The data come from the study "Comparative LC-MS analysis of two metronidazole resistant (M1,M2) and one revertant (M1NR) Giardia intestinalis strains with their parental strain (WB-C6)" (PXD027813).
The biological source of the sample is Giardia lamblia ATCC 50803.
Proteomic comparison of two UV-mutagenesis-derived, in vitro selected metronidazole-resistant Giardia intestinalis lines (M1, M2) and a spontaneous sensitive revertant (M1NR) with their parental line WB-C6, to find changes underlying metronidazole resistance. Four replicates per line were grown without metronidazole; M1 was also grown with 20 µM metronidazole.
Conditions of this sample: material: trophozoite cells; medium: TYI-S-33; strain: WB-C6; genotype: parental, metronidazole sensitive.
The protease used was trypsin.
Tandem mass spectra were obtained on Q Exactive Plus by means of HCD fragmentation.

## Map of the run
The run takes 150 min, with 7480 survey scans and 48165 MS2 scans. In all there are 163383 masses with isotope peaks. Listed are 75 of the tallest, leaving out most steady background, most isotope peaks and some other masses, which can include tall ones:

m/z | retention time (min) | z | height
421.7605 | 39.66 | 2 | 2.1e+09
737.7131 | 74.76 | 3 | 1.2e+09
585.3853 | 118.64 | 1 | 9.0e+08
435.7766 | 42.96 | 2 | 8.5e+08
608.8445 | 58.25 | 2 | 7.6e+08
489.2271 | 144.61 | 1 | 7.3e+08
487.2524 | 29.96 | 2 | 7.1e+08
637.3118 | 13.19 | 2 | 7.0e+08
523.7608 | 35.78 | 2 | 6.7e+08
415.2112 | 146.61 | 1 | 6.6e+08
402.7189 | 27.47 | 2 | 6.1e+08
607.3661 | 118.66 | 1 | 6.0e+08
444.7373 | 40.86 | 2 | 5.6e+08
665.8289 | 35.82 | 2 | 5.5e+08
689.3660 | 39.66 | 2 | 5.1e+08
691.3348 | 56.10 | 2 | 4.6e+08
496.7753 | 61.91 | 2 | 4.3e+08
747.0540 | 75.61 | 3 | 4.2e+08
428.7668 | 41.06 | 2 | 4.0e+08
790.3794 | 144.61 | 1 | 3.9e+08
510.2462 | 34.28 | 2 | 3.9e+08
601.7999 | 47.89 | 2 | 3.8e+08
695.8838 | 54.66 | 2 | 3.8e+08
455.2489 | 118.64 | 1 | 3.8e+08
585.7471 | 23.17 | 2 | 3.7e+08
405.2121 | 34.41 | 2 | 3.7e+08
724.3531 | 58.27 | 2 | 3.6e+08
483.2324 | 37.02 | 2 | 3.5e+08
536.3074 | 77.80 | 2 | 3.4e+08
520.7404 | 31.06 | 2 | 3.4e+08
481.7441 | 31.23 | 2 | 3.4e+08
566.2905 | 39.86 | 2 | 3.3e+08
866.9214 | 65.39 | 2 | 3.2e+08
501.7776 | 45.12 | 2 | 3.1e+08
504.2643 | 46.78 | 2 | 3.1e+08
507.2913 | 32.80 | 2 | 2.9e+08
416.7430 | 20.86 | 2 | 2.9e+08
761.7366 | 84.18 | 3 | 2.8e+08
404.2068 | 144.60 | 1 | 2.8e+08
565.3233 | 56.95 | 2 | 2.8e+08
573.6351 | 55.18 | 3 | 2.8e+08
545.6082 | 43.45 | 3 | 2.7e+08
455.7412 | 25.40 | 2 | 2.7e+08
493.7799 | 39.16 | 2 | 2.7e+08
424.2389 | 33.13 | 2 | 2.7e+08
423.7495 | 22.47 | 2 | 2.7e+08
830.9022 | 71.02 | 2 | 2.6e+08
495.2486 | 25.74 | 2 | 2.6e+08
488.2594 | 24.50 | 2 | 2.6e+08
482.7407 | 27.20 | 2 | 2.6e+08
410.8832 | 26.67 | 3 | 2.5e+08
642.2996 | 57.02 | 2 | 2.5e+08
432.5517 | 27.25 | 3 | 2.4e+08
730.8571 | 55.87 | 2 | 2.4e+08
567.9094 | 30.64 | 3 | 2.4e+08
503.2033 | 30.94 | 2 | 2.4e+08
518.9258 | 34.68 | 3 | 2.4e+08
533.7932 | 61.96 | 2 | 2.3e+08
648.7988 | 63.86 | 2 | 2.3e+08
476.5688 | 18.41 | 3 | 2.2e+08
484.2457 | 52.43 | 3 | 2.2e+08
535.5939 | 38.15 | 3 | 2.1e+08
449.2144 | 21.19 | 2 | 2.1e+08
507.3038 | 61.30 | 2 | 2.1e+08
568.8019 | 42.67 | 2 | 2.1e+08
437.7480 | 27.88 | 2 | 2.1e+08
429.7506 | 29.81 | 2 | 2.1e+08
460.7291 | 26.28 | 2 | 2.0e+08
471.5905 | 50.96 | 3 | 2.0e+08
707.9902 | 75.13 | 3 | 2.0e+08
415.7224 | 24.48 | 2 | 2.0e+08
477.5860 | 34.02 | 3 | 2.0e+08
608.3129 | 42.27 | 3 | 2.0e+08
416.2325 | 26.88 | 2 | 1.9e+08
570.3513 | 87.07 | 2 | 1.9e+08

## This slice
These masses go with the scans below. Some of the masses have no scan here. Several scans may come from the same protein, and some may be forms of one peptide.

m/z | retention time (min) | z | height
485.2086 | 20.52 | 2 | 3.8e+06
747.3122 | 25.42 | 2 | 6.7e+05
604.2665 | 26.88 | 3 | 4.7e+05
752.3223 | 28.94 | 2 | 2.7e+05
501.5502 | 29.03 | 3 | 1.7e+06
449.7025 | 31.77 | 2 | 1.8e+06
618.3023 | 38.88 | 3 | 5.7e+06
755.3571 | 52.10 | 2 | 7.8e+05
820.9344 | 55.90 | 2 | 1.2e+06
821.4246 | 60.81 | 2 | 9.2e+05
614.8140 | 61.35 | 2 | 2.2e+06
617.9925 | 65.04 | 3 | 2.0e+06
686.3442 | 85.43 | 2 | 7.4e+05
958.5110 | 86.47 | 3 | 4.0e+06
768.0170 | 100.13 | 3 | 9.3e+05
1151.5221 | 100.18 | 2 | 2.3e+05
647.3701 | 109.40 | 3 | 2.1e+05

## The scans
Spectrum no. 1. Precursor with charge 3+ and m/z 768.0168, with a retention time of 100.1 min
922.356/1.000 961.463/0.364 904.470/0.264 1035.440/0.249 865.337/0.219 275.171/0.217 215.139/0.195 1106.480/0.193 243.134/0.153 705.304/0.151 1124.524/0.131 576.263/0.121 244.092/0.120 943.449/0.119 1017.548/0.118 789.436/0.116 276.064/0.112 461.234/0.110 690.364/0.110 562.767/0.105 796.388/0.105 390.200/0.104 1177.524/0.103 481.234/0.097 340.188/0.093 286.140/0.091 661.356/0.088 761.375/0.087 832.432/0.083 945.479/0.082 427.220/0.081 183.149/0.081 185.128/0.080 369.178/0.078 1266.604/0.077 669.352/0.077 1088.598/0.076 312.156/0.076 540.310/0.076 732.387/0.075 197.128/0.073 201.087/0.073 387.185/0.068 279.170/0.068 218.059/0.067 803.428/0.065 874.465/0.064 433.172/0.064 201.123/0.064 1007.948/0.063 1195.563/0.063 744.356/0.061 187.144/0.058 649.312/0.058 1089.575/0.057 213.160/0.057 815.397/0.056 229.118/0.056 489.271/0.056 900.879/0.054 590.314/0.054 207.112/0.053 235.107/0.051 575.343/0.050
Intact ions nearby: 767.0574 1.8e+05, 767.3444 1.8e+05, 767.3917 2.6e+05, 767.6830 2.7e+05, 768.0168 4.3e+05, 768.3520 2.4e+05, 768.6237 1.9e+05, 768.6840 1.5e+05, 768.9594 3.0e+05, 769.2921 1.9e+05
Assigned peaks:
* 275.171 = y3
* 390.200 = y4
* 461.234 = y5
* 576.263 = y6
* 705.304 = y7
* 865.337 = y8
* 433.172 = y8++
* 922.356 = y9
* 1035.440 = y10
* 1106.480 = y11
* 1177.524 = y12
* 761.375 = b7
* 961.463 = b9
* 1124.524 = b10
* 1195.563 = b11
* 1266.604 = b12
* 201.123 = y2-NH3
* 744.356 = b7-NH3
* 815.397 = b8-NH3
* 943.449 = b9-H2O
* 185.128 = int LA
* 201.087 = int AE
* 207.112 = int YA-CO
* 218.059 = int GC(+57.02)
* 235.107 = int YA
* 244.092 = int NE
Best match: TGVNEFLAEYAALGC(+57.02)EDADGAK via the M+1 peak
Assignment confidence: near certain
Could also be: none in contention
From: V-type proton ATPase subunit C (GL50803_0087058, A8BB76)

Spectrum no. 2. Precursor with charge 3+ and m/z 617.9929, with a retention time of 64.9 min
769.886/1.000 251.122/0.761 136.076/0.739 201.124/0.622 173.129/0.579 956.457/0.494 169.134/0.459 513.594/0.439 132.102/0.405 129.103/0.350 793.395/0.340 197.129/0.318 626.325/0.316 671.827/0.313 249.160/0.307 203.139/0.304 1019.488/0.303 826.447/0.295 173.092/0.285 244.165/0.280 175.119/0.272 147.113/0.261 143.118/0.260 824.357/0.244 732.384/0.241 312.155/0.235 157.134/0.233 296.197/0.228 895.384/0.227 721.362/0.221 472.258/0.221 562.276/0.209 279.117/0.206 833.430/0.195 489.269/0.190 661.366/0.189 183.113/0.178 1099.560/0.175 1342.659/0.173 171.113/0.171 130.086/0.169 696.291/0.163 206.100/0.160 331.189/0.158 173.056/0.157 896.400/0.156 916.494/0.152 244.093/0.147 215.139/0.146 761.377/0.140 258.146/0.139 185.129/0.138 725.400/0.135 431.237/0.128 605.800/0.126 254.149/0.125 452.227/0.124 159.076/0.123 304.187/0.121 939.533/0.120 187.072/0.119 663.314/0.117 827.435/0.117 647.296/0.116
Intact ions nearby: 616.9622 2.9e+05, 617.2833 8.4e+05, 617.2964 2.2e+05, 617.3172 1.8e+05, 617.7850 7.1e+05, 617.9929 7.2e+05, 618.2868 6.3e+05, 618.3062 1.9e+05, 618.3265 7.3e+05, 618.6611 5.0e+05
Assigned peaks:
* 147.113 = y1
* 489.269 = y4
* 626.325 = y5
* 725.400 = y6
* 826.447 = y7
* 939.533 = y8
* 1099.560 = y9
* 1342.659 = y11
* 671.827 = y11++
* 721.362 = y12++
* 769.886 = y13++
* 513.594 = y13+++
* 201.124 = b2
* 129.103 = y1-H2O
* 130.086 = y1-NH3
* 605.800 = y10-NH3++
* 663.314 = y11-NH3++
* 761.377 = y13-NH3++
* 183.113 = b2-H2O
* 296.197 = b3-H2O
* 173.129 = a2
* 312.155 = int PVD
Best match: LSLPVDQC(+57.02)LTVHDQVK
Assignment confidence: near certain
Could also be: none in contention
From: V-type proton ATPase subunit C (GL50803_0087058, A8BB76)

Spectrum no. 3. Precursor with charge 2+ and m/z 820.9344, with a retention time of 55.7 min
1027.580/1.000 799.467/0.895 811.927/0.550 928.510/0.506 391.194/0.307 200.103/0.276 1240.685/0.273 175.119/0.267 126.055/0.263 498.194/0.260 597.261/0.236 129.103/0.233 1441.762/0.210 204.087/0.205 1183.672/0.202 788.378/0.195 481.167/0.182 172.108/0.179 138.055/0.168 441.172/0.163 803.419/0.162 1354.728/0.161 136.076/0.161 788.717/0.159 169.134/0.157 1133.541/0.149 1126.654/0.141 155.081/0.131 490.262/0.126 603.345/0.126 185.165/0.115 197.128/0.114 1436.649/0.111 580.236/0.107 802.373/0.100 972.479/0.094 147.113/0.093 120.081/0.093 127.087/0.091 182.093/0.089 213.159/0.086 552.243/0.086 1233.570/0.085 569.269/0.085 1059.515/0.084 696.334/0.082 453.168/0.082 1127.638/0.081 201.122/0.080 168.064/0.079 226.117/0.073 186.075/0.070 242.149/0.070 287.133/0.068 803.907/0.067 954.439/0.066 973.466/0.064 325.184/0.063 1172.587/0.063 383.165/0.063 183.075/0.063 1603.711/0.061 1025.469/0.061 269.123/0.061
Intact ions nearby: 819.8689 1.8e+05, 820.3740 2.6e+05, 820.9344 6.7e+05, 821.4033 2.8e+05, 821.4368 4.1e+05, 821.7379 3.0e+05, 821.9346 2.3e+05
Assigned peaks:
* 175.119 = y1
* 391.194 = y3
* 490.262 = y4
* 603.345 = y5
* 799.467 = y7
* 928.510 = y8
* 1027.580 = y9
* 1126.654 = y10
* 1183.672 = y11
* 1240.685 = y12
* 1354.728 = y13
* 1441.762 = y14
* 200.103 = b2
* 287.133 = b3
* 182.093 = b2-H2O
* 183.075 = b2-NH3
* 269.123 = b3-H2O
* 383.165 = b4-H2O
* 441.172 = b5-NH3
* 498.194 = b6-NH3
* 597.261 = b7-NH3
* 696.334 = b8-NH3
* 172.108 = a2
* 811.927 = precursor-H2O++
* 169.134 = int PV-CO
* 185.165 = int VL-CO
* 197.128 = int PV
* 213.159 = int VL
Best match: QASNGGVVEPVLVSER
Assignment confidence: near certain
Could also be: none in contention
From: V-type proton ATPase subunit C (GL50803_0087058, A8BB76)

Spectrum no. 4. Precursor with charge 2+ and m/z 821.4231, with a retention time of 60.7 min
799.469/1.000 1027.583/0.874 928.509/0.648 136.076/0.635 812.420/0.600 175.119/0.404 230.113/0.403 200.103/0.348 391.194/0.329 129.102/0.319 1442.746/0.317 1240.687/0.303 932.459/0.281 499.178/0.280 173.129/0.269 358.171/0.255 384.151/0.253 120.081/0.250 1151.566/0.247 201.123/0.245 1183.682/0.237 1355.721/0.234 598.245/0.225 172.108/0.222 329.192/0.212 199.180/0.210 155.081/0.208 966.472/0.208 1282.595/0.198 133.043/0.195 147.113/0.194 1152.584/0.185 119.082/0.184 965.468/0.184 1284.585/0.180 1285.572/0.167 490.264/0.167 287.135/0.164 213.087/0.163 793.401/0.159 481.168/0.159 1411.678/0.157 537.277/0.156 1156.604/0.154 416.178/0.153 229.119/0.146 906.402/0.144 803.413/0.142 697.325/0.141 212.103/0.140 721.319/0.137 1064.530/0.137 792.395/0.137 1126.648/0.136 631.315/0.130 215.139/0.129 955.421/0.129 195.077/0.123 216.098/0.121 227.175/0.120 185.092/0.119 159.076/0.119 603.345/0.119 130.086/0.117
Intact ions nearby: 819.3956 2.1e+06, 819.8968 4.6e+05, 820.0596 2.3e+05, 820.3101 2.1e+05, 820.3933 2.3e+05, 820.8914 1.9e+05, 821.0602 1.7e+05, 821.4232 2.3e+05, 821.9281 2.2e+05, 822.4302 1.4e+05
Compared with scan 3, this peptide measures about 0.98 Da heavier. Shared peaks include scan 3's y3, y4, y5, y7, y8, y9, y10 and y12. Moved by the same mass: that scan's y13 to 1355.721, y14 to 1442.746.
Assigned peaks:
* 175.119 = y1
* 391.194 = y3
* 490.264 = y4
* 603.345 = y5
* 799.469 = y7
* 928.509 = y8
* 1027.583 = y9
* 1126.648 = y10
* 1240.687 = y12
* 1355.721 = y13
* 1442.746 = y14
* 200.103 = b2
* 287.135 = b3
* 1152.584 = b12
* 384.151 = b4-H2O
* 499.178 = b6-NH3
* 598.245 = b7-NH3
* 172.108 = a2
* 812.420 = precursor-H2O++
* 159.076 = int AS
* 201.123 = int VE-CO
* 229.119 = int VE
Best match: QASN(+0.98)GGVVEPVLVSER
Assignment confidence: near certain
Could also be: none in contention
From: V-type proton ATPase subunit C (GL50803_0087058, A8BB76)

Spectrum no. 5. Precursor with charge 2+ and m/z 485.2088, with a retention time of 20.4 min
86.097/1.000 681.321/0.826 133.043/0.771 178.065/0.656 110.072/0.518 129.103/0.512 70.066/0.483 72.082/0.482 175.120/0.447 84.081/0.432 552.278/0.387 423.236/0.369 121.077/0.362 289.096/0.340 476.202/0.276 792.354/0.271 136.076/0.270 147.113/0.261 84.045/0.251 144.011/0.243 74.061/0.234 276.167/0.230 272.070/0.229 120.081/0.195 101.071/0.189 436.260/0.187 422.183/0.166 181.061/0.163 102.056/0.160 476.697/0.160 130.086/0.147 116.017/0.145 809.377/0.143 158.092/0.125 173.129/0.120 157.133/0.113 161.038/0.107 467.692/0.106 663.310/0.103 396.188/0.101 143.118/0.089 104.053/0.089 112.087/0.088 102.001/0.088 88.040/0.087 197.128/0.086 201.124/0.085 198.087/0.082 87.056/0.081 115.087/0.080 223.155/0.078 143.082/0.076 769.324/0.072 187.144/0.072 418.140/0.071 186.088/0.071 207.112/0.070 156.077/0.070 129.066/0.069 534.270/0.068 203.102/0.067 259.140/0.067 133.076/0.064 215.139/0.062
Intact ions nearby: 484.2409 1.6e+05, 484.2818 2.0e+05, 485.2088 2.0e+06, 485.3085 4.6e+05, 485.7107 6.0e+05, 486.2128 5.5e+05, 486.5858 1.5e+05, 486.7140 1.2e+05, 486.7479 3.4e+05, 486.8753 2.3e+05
Assigned peaks:
* 175.120 = y1
* 276.167 = y2
* 423.236 = y3
* 552.278 = y4
* 681.321 = y5
* 809.377 = y6
* 289.096 = b2
* 418.140 = b3
* 158.092 = y1-NH3
* 259.140 = y2-NH3
* 534.270 = y4-H2O
* 663.310 = y5-H2O
* 792.354 = y6-NH3
* 396.188 = y6-H2O++
* 272.070 = b2-NH3
* 133.043 = a1
* 476.202 = precursor-H2O++
* 476.697 = precursor-NH3++
* 74.061 = T immonium
* 84.045 = E-H2O immonium
* 101.071 = Q immonium
* 102.056 = E immonium
* 112.087 = R-NH3 immonium
* 120.081 = F immonium
Best match: C(+57.02)QEEFTR
Assignment confidence: near certain
Could also be: none in contention
From: V-type proton ATPase subunit C (GL50803_0087058, A8BB76)

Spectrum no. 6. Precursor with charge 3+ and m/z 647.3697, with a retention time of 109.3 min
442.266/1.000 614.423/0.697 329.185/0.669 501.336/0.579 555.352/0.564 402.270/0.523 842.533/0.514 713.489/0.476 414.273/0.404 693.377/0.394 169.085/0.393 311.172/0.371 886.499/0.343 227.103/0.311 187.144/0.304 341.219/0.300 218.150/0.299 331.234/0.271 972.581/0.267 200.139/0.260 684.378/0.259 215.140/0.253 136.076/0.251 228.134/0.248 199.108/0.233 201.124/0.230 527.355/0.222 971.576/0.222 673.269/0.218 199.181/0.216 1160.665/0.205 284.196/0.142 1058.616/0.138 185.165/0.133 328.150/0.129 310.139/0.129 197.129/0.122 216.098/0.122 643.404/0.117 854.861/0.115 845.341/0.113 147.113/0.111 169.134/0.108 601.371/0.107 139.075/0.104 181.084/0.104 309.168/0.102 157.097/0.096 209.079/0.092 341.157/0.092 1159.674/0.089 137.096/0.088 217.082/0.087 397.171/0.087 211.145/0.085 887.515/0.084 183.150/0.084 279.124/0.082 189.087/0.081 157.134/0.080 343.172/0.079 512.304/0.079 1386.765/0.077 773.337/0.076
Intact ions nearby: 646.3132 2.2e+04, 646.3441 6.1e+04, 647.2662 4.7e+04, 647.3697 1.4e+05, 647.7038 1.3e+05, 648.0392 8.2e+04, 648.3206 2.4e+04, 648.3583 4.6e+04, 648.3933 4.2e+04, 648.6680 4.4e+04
Assigned peaks: no ion series assigned
Best match: no peptide assigned

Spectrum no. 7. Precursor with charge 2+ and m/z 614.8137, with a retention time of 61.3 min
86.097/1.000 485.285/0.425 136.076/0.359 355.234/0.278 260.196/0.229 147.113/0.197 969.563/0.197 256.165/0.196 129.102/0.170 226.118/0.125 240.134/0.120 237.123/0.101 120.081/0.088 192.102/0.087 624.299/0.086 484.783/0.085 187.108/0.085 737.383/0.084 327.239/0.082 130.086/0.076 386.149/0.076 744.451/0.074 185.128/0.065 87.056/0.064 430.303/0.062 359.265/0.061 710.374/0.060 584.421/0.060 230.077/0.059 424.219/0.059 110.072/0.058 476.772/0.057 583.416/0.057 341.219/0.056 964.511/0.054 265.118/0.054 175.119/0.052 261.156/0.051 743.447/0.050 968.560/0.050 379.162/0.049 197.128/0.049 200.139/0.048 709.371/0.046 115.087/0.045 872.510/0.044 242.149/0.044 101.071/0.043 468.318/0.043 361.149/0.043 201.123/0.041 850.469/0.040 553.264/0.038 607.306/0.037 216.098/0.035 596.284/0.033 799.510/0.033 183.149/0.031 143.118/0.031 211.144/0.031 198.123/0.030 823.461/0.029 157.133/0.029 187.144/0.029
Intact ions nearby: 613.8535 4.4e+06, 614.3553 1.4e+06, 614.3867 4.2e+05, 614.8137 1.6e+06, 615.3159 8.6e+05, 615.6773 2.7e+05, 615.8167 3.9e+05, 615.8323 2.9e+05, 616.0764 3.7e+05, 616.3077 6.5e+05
Assigned peaks:
* 147.113 = y1
* 261.156 = y2
* 424.219 = y3
* 553.264 = y4
* 624.299 = y5
* 737.383 = y6
* 850.469 = y7
* 964.511 = y8
* 265.118 = b2
* 379.162 = b3
* 129.102 = y1-H2O
* 130.086 = y1-NH3
* 361.149 = b3-H2O
* 237.123 = a2
* 341.219 = int NLL
* 86.097 = L/I immonium
* 87.056 = N immonium
* 136.076 = Y immonium
Best match: YTNLLAEYNK
Assignment confidence: near certain
Could also be: none in contention
From: V-type proton ATPase subunit C (GL50803_0087058, A8BB76)

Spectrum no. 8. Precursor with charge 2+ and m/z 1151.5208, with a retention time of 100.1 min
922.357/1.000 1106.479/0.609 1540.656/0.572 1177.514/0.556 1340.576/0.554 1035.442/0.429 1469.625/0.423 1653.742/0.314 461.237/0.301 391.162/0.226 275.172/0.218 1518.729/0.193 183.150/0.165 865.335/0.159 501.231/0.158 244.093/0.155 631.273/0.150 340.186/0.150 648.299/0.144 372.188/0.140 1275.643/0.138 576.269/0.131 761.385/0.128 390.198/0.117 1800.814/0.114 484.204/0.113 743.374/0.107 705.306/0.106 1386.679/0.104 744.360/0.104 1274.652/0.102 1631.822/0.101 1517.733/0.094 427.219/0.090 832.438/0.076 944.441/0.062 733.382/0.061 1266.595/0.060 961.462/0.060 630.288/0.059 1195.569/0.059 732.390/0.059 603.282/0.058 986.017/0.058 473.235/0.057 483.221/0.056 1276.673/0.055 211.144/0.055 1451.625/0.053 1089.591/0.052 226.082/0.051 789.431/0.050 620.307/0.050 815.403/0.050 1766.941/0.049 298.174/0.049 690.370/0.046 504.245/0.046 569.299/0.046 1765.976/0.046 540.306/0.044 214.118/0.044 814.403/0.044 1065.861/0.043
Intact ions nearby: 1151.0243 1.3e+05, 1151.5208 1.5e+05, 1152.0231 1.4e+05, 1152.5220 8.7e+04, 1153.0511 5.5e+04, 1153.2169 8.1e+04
Assigned peaks:
* 275.172 = y3
* 390.198 = y4
* 461.237 = y5
* 705.306 = y7
* 865.335 = y8
* 922.357 = y9
* 1035.442 = y10
* 1106.479 = y11
* 1177.514 = y12
* 1340.576 = y13
* 1469.625 = y14
* 1540.656 = y15
* 1653.742 = y16
* 1800.814 = y17
* 372.188 = b4
* 501.231 = b5
* 648.299 = b6
* 761.385 = b7
* 961.462 = b9
* 1195.569 = b11
* 1266.595 = b12
* 483.221 = b5-H2O
* 484.204 = b5-NH3
* 630.288 = b6-H2O
* 631.273 = b6-NH3
* 743.374 = b7-H2O
* 744.360 = b7-NH3
* 814.403 = b8-H2O
* 944.441 = b9-NH3
* 473.235 = a5
* 620.307 = a6
* 214.118 = int VN
* 226.082 = int NE-H2O
* 244.093 = int NE
* 391.162 = int NEF
* 504.245 = int NEFL
* 815.403 = b8-H2O 13C
Best match: TGVNEFLAEYAALGC(+57.02)EDADGAK via the M+1 peak
Assignment confidence: near certain
Could also be: none in contention
From: V-type proton ATPase subunit C (GL50803_0087058, A8BB76)

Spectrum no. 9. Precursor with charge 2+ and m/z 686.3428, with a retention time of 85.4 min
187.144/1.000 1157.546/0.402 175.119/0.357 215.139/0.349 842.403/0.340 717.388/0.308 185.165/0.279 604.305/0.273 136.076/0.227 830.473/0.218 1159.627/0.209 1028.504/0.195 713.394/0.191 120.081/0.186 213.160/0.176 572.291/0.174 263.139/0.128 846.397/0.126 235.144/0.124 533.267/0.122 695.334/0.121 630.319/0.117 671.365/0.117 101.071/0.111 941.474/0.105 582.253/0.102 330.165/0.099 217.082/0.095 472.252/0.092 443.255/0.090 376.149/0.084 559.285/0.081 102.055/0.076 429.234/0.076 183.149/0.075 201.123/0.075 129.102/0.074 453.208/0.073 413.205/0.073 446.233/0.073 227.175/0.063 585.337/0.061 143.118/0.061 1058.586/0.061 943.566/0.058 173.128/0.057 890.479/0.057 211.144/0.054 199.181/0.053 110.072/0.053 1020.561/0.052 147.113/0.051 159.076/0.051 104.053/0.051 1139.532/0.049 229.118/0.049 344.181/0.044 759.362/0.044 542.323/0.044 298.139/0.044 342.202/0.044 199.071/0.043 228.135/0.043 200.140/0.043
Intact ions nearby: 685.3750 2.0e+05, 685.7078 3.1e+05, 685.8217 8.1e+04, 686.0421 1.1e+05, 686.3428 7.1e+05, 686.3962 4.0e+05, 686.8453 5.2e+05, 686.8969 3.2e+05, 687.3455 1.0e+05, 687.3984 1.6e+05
Assigned peaks:
* 175.119 = y1
* 453.208 = y3
* 582.253 = y4
* 695.334 = y5
* 842.403 = y6
* 941.474 = y7
* 1028.504 = y8
* 1157.546 = y9
* 215.139 = b2
* 344.181 = b3
* 1139.532 = y9-H2O
* 413.205 = b4-H2O
* 187.144 = a2
* 199.071 = int ES-H2O
* 217.082 = int ES
* 330.165 = int IES
* 429.234 = int IESV
* 102.055 = E immonium
* 120.081 = F immonium
* 136.076 = Y immonium
Best match: TIESVFLEYDR
Assignment confidence: near certain
Could also be: none in contention
From: V-type proton ATPase subunit C (GL50803_0087058, A8BB76)

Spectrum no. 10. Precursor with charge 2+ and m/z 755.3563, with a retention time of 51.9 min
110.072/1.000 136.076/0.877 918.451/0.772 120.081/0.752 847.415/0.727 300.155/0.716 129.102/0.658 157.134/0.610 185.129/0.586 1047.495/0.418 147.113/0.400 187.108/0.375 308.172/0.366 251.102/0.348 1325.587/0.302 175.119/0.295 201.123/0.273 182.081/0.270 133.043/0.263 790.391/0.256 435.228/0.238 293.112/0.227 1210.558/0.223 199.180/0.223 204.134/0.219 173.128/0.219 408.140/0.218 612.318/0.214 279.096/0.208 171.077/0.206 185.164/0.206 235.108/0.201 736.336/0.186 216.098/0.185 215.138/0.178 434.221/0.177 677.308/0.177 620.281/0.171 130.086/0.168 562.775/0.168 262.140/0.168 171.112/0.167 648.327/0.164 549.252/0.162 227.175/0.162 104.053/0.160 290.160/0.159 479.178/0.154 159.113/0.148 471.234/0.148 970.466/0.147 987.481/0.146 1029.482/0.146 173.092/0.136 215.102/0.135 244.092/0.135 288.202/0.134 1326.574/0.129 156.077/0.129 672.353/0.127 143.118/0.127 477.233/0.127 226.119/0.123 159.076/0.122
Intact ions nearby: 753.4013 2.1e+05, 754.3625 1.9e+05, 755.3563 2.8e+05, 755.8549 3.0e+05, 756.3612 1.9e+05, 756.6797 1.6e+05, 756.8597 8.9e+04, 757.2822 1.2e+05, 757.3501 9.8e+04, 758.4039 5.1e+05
Assigned peaks:
* 147.113 = y1
* 204.134 = y2
* 434.221 = y4
* 549.252 = y5
* 677.308 = y6
* 790.391 = y7
* 847.415 = y8
* 918.451 = y9
* 1047.495 = y10
* 1210.558 = y11
* 1325.587 = y12
* 185.129 = b2
* 300.155 = b3
* 129.102 = y1-H2O
* 130.086 = y1-NH3
* 187.108 = y2-NH3
* 1029.482 = y10-H2O
* 157.134 = a2
* 143.118 = int GL-CO
* 171.112 = int GL
* 216.098 = int QD-CO
* 244.092 = int QD
* 251.102 = int DY-CO
* 279.096 = int DY
* 293.112 = int YE
* 408.140 = int DYE
* 479.178 = int ADYE
* 136.076 = Y immonium
Best match: LADYEAGLQDTEGK
Assignment confidence: near certain
Could also be: none in contention
From: Ankyrin repeat protein 1 (GL50803_0016326, A0A644F271)

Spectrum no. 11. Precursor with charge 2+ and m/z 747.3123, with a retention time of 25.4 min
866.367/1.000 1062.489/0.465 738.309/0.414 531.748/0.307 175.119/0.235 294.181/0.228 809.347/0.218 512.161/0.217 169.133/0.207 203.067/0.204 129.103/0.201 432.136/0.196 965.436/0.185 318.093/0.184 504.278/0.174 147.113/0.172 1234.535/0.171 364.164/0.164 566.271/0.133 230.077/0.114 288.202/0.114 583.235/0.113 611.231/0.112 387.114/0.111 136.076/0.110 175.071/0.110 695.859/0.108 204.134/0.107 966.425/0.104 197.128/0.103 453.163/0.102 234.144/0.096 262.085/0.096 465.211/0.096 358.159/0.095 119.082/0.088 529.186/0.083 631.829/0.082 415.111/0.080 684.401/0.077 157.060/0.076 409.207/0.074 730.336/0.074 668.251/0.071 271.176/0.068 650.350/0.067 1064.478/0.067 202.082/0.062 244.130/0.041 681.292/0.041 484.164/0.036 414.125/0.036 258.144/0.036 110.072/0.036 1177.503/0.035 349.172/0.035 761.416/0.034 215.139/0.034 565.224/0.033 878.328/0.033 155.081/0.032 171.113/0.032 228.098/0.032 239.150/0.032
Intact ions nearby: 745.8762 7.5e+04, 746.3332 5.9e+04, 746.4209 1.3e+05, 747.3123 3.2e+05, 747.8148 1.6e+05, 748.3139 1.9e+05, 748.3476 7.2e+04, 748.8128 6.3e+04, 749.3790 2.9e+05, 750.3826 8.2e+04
Assigned peaks:
* 147.113 = y1
* 204.134 = y2
* 364.164 = y3
* 465.211 = y4
* 681.292 = y6
* 738.309 = y7
* 809.347 = y8
* 866.367 = y9
* 965.436 = y10
* 1062.489 = y11
* 531.748 = y11++
* 203.067 = b2
* 318.093 = b3
* 432.136 = b4
* 529.186 = b5
* 129.103 = y1-H2O
* 414.125 = b4-H2O
* 415.111 = b4-NH3
* 512.161 = b5-NH3
* 611.231 = b6-NH3
* 668.251 = b7-NH3
* 175.071 = a2
* 169.133 = int PV-CO
* 197.128 = int PV
* 202.082 = int DN-CO
* 230.077 = int DN
* 262.085 = int TC(+57.02)
Best match: SDDNPVGAGDTTC(+57.02)GK
Assignment confidence: near certain
Could also be: none in contention
From: VSP (GL50803_0011521, A8BQM2)

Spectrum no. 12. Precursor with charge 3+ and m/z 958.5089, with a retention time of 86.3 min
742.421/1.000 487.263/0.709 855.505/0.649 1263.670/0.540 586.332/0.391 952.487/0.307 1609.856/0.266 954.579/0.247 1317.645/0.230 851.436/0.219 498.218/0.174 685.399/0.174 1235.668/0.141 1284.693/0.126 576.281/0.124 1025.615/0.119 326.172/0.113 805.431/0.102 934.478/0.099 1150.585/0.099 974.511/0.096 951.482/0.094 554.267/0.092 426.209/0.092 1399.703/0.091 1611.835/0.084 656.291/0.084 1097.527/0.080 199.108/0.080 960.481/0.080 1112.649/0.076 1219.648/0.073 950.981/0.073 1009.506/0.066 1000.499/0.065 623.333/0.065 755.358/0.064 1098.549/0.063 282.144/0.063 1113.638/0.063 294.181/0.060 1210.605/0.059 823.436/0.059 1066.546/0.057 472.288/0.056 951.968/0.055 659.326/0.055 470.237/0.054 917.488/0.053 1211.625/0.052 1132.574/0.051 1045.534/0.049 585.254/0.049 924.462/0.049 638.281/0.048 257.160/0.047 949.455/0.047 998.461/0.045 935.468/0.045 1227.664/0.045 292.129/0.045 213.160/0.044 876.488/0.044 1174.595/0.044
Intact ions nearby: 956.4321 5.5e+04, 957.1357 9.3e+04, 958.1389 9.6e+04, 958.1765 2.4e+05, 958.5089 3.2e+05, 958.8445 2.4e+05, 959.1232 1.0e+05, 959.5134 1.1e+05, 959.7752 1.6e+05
Assigned peaks:
* 487.263 = y5
* 586.332 = y6
* 685.399 = y7
* 742.421 = y8
* 855.505 = y9
* 954.579 = y10
* 1025.615 = y11
* 1112.649 = y12
* 1227.664 = y13
* 1284.693 = y14
* 1609.856 = y17
* 805.431 = y17++
* 426.209 = b4
* 554.267 = b5
* 851.436 = b8
* 952.487 = b9
* 1150.585 = b11
* 1263.670 = b12
* 823.436 = b16++
* 924.462 = b18++
* 1009.506 = b20++
* 470.237 = y5-NH3
* 934.478 = b9-H2O
* 935.468 = b9-NH3
* 1132.574 = b11-H2O
* 623.333 = b12-H2O++
* 950.981 = b19-H2O++
* 1000.499 = b20-H2O++
* 1235.668 = a12
* 199.108 = int PT
* 213.160 = int VL
* 326.172 = int PLD
* 498.218 = int PLDGD
* 585.254 = int PLDGDS
* 951.482 = b19-H2O++ 13C
Best match: GRPDQPTVTPTLPLDGDSAVLGVVPGSAR via the M+1 peak
Assignment confidence: near certain
Could also be: none in contention
From: V-type proton ATPase subunit C (GL50803_0087058, A8BB76)

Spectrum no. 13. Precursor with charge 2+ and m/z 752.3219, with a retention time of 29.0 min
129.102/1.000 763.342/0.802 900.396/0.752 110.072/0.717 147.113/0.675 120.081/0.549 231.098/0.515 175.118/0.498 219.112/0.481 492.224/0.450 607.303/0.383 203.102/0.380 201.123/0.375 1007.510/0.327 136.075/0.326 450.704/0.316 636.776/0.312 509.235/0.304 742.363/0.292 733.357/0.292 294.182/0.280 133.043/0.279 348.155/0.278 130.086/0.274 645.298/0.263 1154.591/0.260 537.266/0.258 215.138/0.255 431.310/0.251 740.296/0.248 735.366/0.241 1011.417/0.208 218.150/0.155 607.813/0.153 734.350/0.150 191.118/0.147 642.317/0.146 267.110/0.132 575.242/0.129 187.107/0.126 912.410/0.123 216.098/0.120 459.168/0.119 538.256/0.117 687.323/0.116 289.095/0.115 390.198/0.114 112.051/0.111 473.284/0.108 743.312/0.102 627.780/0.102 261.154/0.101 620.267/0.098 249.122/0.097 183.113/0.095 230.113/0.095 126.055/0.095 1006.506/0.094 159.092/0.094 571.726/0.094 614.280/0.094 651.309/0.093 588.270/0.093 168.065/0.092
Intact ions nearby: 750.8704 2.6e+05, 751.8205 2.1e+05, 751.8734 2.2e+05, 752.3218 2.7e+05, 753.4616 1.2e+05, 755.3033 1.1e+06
Assigned peaks:
* 147.113 = y1
* 218.150 = y2
* 492.224 = y4
* 763.342 = y7
* 900.396 = y8
* 450.704 = y8++
* 636.776 = y11++
* 231.098 = b2
* 740.296 = b6
* 1011.417 = b9
* 129.102 = y1-H2O
* 130.086 = y1-NH3
* 201.123 = y2-NH3
* 203.102 = a2
* 743.312 = precursor-NH3++
* 110.072 = H immonium
* 133.043 = C(cam) immonium
* 159.092 = W immonium
Best match: TEEGWHGVDNC(+57.02)AK via the M+1 peak
Assignment confidence: near certain
Could also be: none in contention
From: VSP (GL50803_0011521, A8BQM2)

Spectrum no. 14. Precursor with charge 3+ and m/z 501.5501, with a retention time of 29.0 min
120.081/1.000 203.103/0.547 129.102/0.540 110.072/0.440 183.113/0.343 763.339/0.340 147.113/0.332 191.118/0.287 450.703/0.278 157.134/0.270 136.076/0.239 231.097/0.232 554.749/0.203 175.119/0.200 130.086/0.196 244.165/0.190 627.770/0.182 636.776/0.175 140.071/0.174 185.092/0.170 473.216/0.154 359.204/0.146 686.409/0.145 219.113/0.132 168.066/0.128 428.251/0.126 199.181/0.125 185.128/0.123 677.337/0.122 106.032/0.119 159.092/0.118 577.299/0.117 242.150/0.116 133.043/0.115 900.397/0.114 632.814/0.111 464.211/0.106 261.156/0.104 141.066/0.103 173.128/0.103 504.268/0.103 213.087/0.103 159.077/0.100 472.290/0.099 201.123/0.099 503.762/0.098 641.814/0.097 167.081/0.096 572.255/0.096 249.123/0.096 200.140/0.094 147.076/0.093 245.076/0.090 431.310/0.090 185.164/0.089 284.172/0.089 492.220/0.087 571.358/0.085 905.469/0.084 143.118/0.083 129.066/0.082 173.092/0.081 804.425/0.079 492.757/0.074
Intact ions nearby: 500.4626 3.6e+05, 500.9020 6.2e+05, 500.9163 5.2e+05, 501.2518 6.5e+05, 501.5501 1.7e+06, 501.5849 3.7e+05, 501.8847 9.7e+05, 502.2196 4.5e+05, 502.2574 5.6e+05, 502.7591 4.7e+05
Assigned peaks:
* 147.113 = y1
* 492.220 = y4
* 763.339 = y7
* 900.397 = y8
* 450.703 = y8++
* 572.255 = y10++
* 636.776 = y11++
* 231.097 = b2
* 129.102 = y1-H2O
* 130.086 = y1-NH3
* 200.140 = y2-H2O
* 201.123 = y2-NH3
* 627.770 = y11-H2O++
* 213.087 = b2-H2O
* 203.103 = a2
* 110.072 = H immonium
* 133.043 = C(cam) immonium
* 159.092 = W immonium
Best match: TEEGWHGVDNC(+57.02)AK
Assignment confidence: near certain
Could also be: none in contention
From: VSP (GL50803_0011521, A8BQM2)

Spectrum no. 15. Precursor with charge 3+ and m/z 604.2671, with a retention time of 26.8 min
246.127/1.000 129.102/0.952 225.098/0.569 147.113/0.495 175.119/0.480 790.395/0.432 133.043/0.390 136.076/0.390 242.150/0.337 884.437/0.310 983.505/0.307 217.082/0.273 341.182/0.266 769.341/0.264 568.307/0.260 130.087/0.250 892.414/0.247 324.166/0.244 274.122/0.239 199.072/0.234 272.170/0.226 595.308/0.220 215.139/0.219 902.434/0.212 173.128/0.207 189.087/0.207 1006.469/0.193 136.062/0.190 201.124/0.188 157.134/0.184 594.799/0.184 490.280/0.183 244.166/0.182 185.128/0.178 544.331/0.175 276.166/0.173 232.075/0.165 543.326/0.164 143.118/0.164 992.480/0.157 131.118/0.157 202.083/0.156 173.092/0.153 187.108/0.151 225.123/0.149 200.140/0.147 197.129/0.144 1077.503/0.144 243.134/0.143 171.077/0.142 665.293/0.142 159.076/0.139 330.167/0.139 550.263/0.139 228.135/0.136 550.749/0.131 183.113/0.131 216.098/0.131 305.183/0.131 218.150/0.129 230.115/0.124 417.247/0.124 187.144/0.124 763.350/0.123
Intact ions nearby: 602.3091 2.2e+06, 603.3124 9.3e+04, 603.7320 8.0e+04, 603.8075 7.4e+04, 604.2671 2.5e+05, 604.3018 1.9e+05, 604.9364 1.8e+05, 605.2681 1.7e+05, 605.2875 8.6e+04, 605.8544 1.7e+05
Assigned peaks:
* 147.113 = y1
* 550.263 = y4
* 665.293 = y5
* 892.414 = y8
* 1006.469 = y9
* 1077.503 = y10
* 769.341 = y15++
* 274.122 = b2
* 129.102 = y1-H2O
* 130.087 = y1-NH3
* 133.043 = a1
* 246.127 = a2
* 228.135 = int GGI
* 230.115 = int GTA
Best match: C(+57.02)IAC(+57.02)GTAANGGIDDC(+57.02)KK
Assignment confidence: very likely
Could also be: none in contention
From: VSP (GL50803_0011521, A8BQM2)

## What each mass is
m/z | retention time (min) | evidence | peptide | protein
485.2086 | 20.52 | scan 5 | C(+57.02)QEEFTR | V-type proton ATPase subunit C (A8BB76)
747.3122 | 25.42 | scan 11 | SDDNPVGAGDTTC(+57.02)GK | VSP (A8BQM2)
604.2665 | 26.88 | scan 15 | C(+57.02)IAC(+57.02)GTAANGGIDDC(+57.02)KK | VSP (A8BQM2)
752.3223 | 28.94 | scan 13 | TEEGWHGVDNC(+57.02)AK via the M+1 peak | VSP (A8BQM2)
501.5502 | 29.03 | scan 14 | TEEGWHGVDNC(+57.02)AK | VSP (A8BQM2)
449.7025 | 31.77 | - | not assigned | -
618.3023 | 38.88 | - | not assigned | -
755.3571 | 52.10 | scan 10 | LADYEAGLQDTEGK | Ankyrin repeat protein 1 (A0A644F271)
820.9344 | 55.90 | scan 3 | QASNGGVVEPVLVSER | V-type proton ATPase subunit C (A8BB76)
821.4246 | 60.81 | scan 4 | QASN(+0.98)GGVVEPVLVSER | V-type proton ATPase subunit C (A8BB76)
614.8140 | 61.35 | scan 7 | YTNLLAEYNK | V-type proton ATPase subunit C (A8BB76)
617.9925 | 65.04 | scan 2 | LSLPVDQC(+57.02)LTVHDQVK | V-type proton ATPase subunit C (A8BB76)
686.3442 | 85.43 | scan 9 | TIESVFLEYDR | V-type proton ATPase subunit C (A8BB76)
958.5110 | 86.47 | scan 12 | GRPDQPTVTPTLPLDGDSAVLGVVPGSAR via the M+1 peak | V-type proton ATPase subunit C (A8BB76)
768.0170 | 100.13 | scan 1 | TGVNEFLAEYAALGC(+57.02)EDADGAK via the M+1 peak | V-type proton ATPase subunit C (A8BB76)
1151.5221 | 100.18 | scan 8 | TGVNEFLAEYAALGC(+57.02)EDADGAK via the M+1 peak | V-type proton ATPase subunit C (A8BB76)
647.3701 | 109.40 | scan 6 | not assigned | -

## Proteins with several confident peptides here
- Scans 1, 2, 3, 4, 5, 7, 8, 9 and 12: 7 peptides of V-type proton ATPase subunit C (GL50803_0087058, A8BB76). These scans cover residues 109-140, 199-216, 221-230, 279-300 and 303-331 of its 494 residues.
- Scans 11, 13, 14 and 15: 3 peptides of VSP (GL50803_0011521, A8BQM2). These scans cover residues 68-82, 232-244 and 298-314 of its 628 residues.